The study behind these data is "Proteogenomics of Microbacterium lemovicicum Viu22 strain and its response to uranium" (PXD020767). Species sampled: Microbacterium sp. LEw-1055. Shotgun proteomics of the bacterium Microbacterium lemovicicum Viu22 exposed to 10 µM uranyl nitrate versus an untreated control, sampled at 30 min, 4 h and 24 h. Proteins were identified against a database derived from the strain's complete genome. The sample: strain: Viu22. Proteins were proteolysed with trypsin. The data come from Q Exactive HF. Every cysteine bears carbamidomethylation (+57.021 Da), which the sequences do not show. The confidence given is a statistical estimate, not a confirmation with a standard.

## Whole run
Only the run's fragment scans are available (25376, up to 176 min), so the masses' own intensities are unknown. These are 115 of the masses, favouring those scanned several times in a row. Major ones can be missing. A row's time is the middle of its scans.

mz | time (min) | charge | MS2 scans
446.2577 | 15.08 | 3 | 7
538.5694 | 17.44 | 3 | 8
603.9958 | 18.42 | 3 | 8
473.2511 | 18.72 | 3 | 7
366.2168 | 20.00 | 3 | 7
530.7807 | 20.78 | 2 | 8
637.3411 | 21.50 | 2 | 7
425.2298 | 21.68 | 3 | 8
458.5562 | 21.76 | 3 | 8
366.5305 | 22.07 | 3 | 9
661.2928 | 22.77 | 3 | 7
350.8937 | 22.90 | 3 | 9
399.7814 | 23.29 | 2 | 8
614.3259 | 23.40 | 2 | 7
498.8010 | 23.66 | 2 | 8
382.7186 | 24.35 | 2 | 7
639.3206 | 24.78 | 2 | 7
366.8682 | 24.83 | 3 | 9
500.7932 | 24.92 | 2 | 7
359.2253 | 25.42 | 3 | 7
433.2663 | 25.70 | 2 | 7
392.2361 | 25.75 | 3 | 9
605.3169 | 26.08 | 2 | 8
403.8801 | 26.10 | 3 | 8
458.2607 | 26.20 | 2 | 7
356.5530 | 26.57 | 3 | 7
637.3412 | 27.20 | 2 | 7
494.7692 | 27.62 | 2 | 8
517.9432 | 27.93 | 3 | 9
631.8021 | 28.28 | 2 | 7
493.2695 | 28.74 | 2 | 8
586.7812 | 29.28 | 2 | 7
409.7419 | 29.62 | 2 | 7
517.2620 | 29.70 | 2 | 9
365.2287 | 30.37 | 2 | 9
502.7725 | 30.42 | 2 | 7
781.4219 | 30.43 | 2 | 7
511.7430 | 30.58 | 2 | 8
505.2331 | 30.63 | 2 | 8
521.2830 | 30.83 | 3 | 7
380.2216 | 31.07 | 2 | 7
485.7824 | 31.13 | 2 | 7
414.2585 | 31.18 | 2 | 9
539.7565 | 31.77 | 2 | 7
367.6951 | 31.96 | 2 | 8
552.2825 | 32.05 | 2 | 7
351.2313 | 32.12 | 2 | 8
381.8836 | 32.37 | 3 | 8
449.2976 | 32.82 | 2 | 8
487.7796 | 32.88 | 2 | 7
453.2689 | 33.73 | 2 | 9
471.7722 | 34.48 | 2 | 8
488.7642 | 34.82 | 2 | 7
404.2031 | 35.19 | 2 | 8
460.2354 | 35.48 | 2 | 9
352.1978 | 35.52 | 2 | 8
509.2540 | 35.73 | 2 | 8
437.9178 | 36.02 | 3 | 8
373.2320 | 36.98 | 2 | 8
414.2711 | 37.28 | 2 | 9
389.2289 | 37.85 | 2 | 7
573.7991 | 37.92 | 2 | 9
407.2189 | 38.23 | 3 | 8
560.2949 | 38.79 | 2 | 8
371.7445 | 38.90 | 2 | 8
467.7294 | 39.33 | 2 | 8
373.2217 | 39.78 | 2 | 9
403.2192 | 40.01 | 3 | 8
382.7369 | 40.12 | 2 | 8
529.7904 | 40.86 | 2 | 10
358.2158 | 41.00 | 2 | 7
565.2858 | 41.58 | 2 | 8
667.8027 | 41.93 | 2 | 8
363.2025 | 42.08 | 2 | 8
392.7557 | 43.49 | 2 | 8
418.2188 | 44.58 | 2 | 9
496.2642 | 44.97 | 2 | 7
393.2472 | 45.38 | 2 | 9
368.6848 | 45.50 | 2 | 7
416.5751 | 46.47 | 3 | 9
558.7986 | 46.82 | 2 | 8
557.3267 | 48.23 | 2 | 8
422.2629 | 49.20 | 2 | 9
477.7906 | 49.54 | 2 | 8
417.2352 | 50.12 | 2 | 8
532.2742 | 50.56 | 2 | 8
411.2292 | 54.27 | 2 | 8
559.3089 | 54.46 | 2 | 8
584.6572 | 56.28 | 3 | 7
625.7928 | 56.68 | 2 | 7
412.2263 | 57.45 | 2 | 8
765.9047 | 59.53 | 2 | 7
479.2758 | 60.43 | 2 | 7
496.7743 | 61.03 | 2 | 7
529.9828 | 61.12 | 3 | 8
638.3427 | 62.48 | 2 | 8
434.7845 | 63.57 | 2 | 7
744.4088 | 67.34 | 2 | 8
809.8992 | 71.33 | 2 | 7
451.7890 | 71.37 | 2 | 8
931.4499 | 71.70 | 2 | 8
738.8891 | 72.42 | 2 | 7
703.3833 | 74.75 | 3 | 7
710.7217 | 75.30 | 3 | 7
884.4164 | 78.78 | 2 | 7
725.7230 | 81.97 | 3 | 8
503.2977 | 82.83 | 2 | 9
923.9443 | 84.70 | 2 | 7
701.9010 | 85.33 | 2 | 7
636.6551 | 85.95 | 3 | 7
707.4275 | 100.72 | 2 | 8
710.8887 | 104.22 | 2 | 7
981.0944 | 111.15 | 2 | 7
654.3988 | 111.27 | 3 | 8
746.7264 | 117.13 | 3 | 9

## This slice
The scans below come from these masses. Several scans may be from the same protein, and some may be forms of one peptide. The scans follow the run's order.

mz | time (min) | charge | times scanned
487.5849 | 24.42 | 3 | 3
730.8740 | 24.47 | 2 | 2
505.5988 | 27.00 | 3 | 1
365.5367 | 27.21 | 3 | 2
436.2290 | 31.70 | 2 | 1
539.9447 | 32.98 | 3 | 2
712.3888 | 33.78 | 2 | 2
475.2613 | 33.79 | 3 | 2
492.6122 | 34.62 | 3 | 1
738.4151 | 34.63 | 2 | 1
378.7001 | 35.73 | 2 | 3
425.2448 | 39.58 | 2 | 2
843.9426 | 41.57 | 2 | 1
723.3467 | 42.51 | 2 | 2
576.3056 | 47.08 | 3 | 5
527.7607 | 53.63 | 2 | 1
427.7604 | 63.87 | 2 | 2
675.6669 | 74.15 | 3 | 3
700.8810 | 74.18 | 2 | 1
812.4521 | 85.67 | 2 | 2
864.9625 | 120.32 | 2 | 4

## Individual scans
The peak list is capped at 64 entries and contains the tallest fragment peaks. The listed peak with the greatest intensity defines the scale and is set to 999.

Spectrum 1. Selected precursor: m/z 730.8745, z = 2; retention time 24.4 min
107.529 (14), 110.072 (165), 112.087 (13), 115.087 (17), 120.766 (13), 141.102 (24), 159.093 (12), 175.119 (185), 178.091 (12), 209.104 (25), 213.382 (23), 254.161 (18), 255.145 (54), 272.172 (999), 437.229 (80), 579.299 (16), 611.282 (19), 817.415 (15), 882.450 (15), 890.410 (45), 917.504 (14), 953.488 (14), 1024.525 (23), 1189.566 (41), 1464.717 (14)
What each peak is: y1 at 175.119, y2 at 272.172, y8 at 882.450, y9 at 953.488, y10 at 1024.525, b3 at 437.229, b5 at 579.299, b7 at 817.415, b11 at 1189.566, y2-H2O at 254.161, y2-NH3 at 255.145, int HA at 209.104, imm. H at 110.072, imm. R-NH3 at 112.087, imm. W at 159.093
What it could be:
1) LWHAATHVGTDPR [high]

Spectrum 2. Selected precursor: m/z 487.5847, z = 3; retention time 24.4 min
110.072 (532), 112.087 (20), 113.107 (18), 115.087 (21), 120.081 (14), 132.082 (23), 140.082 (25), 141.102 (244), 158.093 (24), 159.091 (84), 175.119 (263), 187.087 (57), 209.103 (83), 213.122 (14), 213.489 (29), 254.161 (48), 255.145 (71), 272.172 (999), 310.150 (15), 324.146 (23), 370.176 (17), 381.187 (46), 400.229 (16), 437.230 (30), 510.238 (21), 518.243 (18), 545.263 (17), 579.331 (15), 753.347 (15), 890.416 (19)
The same neutral mass as scan 1, in a different charge state and at about the same time. Recurring here: that scan's b3, y1 and y2.
What each peak is: y1 at 175.119, y2 at 272.172, y5 at 545.263, b3 at 437.230, y1-NH3 at 158.093, y2-H2O at 254.161, y2-NH3 at 255.145, y3-NH3 at 370.176, int HA at 209.103, int ATH at 310.150, int WH at 324.146, int HAAT at 381.187, imm. H at 110.072, imm. R-NH3 at 112.087, imm. W at 159.091
What it could be:
1) LWHAATHVGTDPR [fairly high]

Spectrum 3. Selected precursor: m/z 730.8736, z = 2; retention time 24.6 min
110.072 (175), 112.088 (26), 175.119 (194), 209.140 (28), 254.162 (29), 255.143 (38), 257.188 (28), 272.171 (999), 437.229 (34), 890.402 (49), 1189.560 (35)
Same neutral mass as scan 2, at another charge and at about the same time. The peaks in common include that scan's b3, y1 and y2.
What each peak is: y1 at 175.119, y2 at 272.171, b3 at 437.229, b11 at 1189.560, y2-H2O at 254.162, y2-NH3 at 255.143, imm. H at 110.072, imm. R-NH3 at 112.088
What it could be:
1) LWHAATHVGTDPR [fairly high]

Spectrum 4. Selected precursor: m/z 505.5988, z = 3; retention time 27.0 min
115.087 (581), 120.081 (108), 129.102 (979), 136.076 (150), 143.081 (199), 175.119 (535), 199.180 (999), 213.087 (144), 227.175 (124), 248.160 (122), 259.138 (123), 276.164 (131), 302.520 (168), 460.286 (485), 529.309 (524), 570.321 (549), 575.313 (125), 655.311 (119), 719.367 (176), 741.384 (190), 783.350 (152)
What each peak is: y1 at 175.119, y2 at 276.164, y4 at 460.286, y5 at 575.313, y7 at 719.367, b2 at 143.081, b6 at 570.321, y2-NH3 at 259.138, a2 at 115.087
What it could be:
1) AAIKDAPEGSDAITR [high]

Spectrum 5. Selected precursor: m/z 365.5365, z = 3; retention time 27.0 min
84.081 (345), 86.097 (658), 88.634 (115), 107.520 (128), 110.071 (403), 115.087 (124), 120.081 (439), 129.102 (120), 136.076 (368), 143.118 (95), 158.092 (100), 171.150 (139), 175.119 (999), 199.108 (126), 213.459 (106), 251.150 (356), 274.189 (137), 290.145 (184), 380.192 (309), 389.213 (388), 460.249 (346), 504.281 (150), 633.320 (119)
What each peak is: y1 at 175.119, y2 at 290.145, y3 at 389.213, y4 at 460.249, b2 at 251.150, b3 at 380.192, y1-NH3 at 158.092, imm. L/I at 86.097, imm. H at 110.071
What it could be:
1) LHELAAAVDR [high]

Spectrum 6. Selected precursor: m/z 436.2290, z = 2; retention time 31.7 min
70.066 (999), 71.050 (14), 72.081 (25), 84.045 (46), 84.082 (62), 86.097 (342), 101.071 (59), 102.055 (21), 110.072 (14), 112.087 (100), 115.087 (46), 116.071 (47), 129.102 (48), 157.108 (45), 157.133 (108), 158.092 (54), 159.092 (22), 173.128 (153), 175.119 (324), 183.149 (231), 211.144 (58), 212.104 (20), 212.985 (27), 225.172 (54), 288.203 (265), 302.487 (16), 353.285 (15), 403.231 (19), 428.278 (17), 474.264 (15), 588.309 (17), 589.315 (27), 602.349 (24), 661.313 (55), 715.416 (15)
What each peak is: y1 at 175.119, y2 at 288.203, y3 at 403.231, y5 at 661.313, b2 at 211.144, y1-H2O at 157.108, y1-NH3 at 158.092, a2 at 183.149, imm. P at 70.066, imm. E-H2O at 84.045, imm. L/I at 86.097, imm. E at 102.055, imm. R-NH3 at 112.087
What it could be:
1) PLEEDLR [fairly high]

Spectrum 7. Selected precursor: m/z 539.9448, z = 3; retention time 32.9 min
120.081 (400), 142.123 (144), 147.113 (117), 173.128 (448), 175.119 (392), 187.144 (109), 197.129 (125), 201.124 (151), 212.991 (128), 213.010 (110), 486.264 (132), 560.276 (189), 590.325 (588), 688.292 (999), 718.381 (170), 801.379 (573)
What each peak is: y1 at 175.119, y5 at 590.325, y6 at 718.381, b6 at 688.292, b7 at 801.379, y4-NH3 at 486.264, int SL-CO at 173.128, int SL at 201.124
What it could be:
1) AEDRTDLVQSQSLR [fairly high]

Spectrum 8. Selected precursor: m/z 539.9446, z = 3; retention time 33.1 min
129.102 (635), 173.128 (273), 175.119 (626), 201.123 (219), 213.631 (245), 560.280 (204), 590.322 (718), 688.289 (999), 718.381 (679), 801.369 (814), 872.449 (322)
Same precursor as scan 7 and at about the same time. Recurring here: that scan's b6, b7, y1, y5 and y6.
What each peak is: y1 at 175.119, y5 at 590.322, y6 at 718.381, b6 at 688.289, b7 at 801.369, int SL-CO at 173.128, int SL at 201.123
What it could be:
1) AEDRTDLVQSQSLR [fairly high]

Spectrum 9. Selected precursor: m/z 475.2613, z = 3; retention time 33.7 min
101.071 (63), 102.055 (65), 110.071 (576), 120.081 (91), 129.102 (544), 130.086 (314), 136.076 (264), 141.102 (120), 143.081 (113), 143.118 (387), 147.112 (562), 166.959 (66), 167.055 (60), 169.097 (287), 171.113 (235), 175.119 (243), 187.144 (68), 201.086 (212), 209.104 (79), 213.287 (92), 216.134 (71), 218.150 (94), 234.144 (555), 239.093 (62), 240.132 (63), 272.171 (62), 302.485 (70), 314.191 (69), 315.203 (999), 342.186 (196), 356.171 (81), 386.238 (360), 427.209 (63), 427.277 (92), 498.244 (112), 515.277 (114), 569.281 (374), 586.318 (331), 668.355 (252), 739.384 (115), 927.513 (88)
What each peak is: y1 at 147.112, y2 at 218.150, y3 at 315.203, y4 at 386.238, y5 at 515.277, y6 at 586.318, b3 at 356.171, b4 at 427.209, b5 at 498.244, b6 at 569.281, b7 at 668.355, b8 at 739.384, y1-H2O at 129.102, y1-NH3 at 130.086, int AP-CO at 141.102, int AA at 143.081, int AV-CO at 143.118, int AP at 169.097, int AV at 171.113, int AE at 201.086, int AH at 209.104, int APA at 240.132, imm. E at 102.055, imm. H at 110.071, imm. F at 120.081
What it could be:
1) FAHAAAVAVAEAPAK [high]
Protein: Chromosomal replication initiator protein DnaA (dnaA, A0A2T7WTG4, Microbacterium testaceum)

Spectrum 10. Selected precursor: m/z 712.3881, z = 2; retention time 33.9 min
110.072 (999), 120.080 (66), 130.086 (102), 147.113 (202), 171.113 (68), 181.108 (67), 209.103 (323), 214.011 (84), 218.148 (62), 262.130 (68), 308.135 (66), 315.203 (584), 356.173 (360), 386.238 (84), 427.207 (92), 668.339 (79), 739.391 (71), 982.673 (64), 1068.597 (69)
The same neutral mass as scan 9, in a different charge state and at about the same time. Recurring here: that scan's b3, b4, b7, b8, y1, y2, y3 and y4.
What each peak is: y1 at 147.113, y2 at 218.148, y3 at 315.203, y4 at 386.238, y12 at 1068.597, b3 at 356.173, b4 at 427.207, b7 at 668.339, b8 at 739.391, y1-NH3 at 130.086, int AV at 171.113, int AH-CO at 181.108, int AH at 209.103, imm. H at 110.072, imm. F at 120.080
What it could be:
1) FAHAAAVAVAEAPAK [high]
Protein: Chromosomal replication initiator protein DnaA (dnaA, A0A2T7WTG4, Microbacterium testaceum)

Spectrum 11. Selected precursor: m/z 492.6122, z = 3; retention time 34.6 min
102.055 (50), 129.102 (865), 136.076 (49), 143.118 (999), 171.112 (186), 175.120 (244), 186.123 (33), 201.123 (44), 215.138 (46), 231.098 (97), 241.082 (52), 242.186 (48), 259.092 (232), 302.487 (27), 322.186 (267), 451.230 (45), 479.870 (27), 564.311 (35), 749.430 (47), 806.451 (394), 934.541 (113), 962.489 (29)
What each peak is: y1 at 175.120, y2 at 322.186, y3 at 451.230, y4 at 564.311, y6 at 749.430, y7 at 806.451, y8 at 934.541, b2 at 171.112, a2 at 143.118, int KG at 186.123, int EE-CO at 231.098, int EE-H2O at 241.082, int IK at 242.186, int EE at 259.092, imm. E at 102.055
What it could be:
1) AVEEIKGGKIEFR [high]
Protein: Large ribosomal subunit protein uL1 (rplA, A0A2T7WYB0, Microbacterium testaceum)

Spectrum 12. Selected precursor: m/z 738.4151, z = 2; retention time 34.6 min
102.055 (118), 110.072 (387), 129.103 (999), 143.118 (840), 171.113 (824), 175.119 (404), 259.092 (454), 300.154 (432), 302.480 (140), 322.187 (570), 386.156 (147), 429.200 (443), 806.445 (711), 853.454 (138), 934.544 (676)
The same neutral mass as scan 11, in a different charge state and at about the same time. The peaks in common include that scan's b2, y1, y2, y7 and y8.
What each peak is: y1 at 175.119, y2 at 322.187, y7 at 806.445, y8 at 934.544, b2 at 171.113, b3 at 300.154, b4 at 429.200, a2 at 143.118, int EE at 259.092, imm. E at 102.055
What it could be:
1) AVEEIKGGKIEFR [high]
Protein: Large ribosomal subunit protein uL1 (rplA, A0A2T7WYB0, Microbacterium testaceum)

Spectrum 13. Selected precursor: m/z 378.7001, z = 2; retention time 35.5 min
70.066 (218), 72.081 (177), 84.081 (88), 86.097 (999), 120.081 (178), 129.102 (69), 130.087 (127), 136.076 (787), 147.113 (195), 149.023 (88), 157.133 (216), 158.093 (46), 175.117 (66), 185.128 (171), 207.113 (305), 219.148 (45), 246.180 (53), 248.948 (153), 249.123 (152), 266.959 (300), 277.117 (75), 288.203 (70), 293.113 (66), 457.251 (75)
What each peak is: no assignments
What it could be: no confident match

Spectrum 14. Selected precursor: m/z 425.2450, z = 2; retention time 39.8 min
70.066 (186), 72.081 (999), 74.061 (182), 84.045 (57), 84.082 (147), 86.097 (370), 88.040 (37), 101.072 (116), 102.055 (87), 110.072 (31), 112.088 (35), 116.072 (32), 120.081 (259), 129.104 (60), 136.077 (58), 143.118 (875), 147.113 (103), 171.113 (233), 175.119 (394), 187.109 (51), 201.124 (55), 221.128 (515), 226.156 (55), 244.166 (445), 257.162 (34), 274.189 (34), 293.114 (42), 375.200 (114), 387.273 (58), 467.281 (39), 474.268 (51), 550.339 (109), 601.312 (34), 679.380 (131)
What each peak is: y1 at 175.119, y2 at 274.189, y3 at 387.273, y4 at 550.339, y5 at 679.380, b2 at 171.113, y2-NH3 at 257.162, a2 at 143.118, int EY at 293.114, imm. V at 72.081, imm. E-H2O at 84.045, imm. L/I at 86.097, imm. E at 102.055, imm. R-NH3 at 112.088, imm. Y at 136.077
What it could be:
1) AVEYLVR [high]
Protein: Adenylosuccinate lyase (MTE01_26290, A0A4Y3QN26, Microbacterium testaceum)

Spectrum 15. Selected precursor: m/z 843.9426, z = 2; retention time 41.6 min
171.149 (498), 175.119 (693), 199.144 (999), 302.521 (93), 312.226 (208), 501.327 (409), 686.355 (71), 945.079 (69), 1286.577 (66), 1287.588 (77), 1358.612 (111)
What each peak is: y1 at 175.119, y4 at 501.327, b2 at 199.144, b3 at 312.226, y6-NH3 at 686.355, y12-NH3 at 1287.588, y13-NH3 at 1358.612, a2 at 171.149
What it could be:
1) VVIAGDENSVSDAVRR [fairly high]

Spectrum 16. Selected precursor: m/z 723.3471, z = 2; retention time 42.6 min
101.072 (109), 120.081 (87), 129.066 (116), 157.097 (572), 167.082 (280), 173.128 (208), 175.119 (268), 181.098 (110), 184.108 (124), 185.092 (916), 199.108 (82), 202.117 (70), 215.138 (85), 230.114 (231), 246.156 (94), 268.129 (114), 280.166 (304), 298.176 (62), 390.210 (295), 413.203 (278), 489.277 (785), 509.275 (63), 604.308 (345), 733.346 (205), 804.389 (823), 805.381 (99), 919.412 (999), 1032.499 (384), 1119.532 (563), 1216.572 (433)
What each peak is: y1 at 175.119, y2 at 246.156, y4 at 390.210, y5 at 489.277, y6 at 604.308, y7 at 733.346, y8 at 804.389, y9 at 919.412, y10 at 1032.499, y11 at 1119.532, y12 at 1216.572, b2 at 129.066, b3 at 230.114, b6-H2O at 509.275, a2 at 101.072, a3 at 202.117, int VG at 157.097, int PS-H2O at 167.082, int TP-H2O at 181.098, int PS at 185.092, int TP at 199.108, int PSI-H2O at 280.166, int PSI at 298.176, int PSID at 413.203
What it could be:
1) GATPSIDAEDVGSAR [high]

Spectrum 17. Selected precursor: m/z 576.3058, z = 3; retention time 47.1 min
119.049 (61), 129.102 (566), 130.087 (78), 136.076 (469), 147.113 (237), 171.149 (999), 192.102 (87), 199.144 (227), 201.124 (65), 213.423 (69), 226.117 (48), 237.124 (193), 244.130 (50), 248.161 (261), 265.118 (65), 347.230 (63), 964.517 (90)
What each peak is: y1 at 147.113, y2 at 248.161, y3 at 347.230, y9 at 964.517, b2 at 199.144, y1-H2O at 129.102, y1-NH3 at 130.087, a2 at 171.149, int VT at 201.124, int YT-CO at 237.124, int DK at 244.130, int YT at 265.118, imm. Y at 136.076
What it could be:
1) VVYTGDKGFEGNIVTK [fairly high]

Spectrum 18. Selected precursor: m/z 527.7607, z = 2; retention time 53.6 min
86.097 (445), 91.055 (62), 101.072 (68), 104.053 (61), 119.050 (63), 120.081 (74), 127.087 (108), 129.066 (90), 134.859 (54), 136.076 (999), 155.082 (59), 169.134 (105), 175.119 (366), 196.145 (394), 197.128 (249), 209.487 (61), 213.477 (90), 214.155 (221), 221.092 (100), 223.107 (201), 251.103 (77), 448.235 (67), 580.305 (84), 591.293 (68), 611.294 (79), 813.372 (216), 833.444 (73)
What each peak is: y1 at 175.119, y3 at 448.235, y4 at 611.294, y6 at 813.372, a1 at 101.072, a2 at 214.155, imm. L/I at 86.097, imm. M at 104.053, imm. Y at 136.076
What it could be:
1) QIAMYLCR [fairly high]
Protein: Chromosomal replication initiator protein DnaA (dnaA, A0A2T7WTG4, Microbacterium testaceum)

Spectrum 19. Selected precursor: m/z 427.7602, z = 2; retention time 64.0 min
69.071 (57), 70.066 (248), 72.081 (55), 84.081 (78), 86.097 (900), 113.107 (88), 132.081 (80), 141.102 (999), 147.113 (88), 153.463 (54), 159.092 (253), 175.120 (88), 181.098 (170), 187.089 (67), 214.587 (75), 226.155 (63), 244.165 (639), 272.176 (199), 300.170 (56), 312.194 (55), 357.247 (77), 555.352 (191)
What each peak is: y1 at 147.113, y2 at 244.165, y3 at 357.247, y5 at 555.352, b2 at 300.170, y2-H2O at 226.155, a2 at 272.176, int PTL at 312.194, imm. P at 70.066, imm. K-NH3 at 84.081, imm. L/I at 86.097, imm. W at 159.092
What it could be:
1) IWPTLPK [high]

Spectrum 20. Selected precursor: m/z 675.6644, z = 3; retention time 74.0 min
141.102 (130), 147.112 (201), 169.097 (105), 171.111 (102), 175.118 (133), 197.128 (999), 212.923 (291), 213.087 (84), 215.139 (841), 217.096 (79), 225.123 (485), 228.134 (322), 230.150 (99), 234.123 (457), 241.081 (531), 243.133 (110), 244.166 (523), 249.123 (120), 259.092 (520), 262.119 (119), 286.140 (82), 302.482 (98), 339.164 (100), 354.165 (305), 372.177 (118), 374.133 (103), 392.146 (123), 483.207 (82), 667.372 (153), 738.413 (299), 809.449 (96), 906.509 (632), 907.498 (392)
What each peak is: y1 at 147.112, y6 at 667.372, y7 at 738.413, y8 at 809.449, y9 at 906.509, b2 at 243.133, b3 at 372.177, b2-H2O at 225.123, b3-H2O at 354.165, b4-H2O at 483.207, a2 at 215.139, int FED-H2O at 374.133, int FED at 392.146
What it could be:
1) ELEELNFEDPAASGFTKK [fairly high]

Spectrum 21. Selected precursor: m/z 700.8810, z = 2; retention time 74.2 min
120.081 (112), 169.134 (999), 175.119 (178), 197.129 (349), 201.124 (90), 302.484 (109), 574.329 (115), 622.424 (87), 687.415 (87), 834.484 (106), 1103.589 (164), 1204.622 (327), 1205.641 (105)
What each peak is: y1 at 175.119, y5 at 574.329, y6 at 687.415, y7 at 834.484, y10 at 1103.589, y11 at 1204.622, b2 at 197.129, a2 at 169.134, int VT at 201.124, imm. F at 120.081
What it could be:
1) PVTGPDFISLQAR [high]
Protein: VOC family protein (PWF71_02305, A0AAJ5VC41, Microbacterium maritypicum)

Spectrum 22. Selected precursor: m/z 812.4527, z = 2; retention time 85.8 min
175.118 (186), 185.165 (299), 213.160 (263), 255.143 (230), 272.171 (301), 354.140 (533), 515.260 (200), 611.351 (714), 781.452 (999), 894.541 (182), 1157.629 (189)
What each peak is: y1 at 175.118, y2 at 272.171, y5 at 611.351, y7 at 781.452, y8 at 894.541, b2 at 213.160, y2-NH3 at 255.143, a2 at 185.165
What it could be:
1) VLTSEEALGLPEIPR [fairly high]

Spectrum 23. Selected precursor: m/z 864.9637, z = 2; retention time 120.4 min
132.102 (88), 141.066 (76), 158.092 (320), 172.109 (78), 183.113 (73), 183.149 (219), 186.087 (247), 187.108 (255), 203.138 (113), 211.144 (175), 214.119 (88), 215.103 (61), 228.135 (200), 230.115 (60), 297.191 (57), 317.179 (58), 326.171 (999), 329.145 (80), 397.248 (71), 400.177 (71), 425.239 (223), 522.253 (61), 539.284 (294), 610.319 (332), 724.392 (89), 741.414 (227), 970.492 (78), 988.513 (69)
What each peak is: y1 at 132.102, y2 at 203.138, y3 at 317.179, y7 at 741.414, b3 at 228.135, b11 at 988.513, y7-NH3 at 724.392, b11-H2O at 970.492
What it could be:
1) GAVSTTFGPGIPLDVNAL [medium]
2) GAVSTTFGPGIPLDVNAI [very low]
Leucine and isoleucine cannot be told apart here.
Protein: Large ribosomal subunit protein uL1 (rplA, A0A2T7WYB0, Microbacterium testaceum)

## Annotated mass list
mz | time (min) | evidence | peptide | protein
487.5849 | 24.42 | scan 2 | LWHAATHVGTDPR | -
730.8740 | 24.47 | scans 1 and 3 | LWHAATHVGTDPR | -
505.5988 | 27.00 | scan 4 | AAIKDAPEGSDAITR | -
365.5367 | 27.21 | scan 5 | LHELAAAVDR | -
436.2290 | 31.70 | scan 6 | PLEEDLR | -
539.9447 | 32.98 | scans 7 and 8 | AEDRTDLVQSQSLR | -
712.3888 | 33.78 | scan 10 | FAHAAAVAVAEAPAK | dnaA
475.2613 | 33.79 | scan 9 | FAHAAAVAVAEAPAK | dnaA
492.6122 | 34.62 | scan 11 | AVEEIKGGKIEFR | rplA
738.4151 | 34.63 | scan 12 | AVEEIKGGKIEFR | rplA
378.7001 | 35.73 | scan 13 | no label | -
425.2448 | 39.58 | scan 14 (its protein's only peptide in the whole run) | AVEYLVR | Adenylosuccinate lyase (A0A4Y3QN26) (rests on one peptide)
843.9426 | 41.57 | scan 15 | VVIAGDENSVSDAVRR | -
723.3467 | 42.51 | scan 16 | GATPSIDAEDVGSAR | -
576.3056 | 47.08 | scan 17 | VVYTGDKGFEGNIVTK | -
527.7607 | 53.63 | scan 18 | QIAMYLCR | dnaA
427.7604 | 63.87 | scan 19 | IWPTLPK | -
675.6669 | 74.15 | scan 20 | ELEELNFEDPAASGFTKK | -
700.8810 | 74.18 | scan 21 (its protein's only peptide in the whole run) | PVTGPDFISLQAR | VOC family protein (A0AAJ5VC41) (rests on one peptide)
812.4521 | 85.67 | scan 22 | VLTSEEALGLPEIPR | -
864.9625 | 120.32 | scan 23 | GAVSTTFGPGIPLDVNAL (I or L uncertain) | rplA

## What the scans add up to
- Scans 9, 10 and 18: 2 peptides of Chromosomal replication initiator protein DnaA (dnaA, A0A2T7WTG4, Microbacterium testaceum). These scans cover residues 154-168 and 414-421 of its 475 residues.
- Scans 11, 12 and 23: 2 peptides of Large ribosomal subunit protein uL1 (rplA, A0A2T7WYB0, Microbacterium testaceum). These scans cover residues 152-164 and 212-229 of its 230 residues.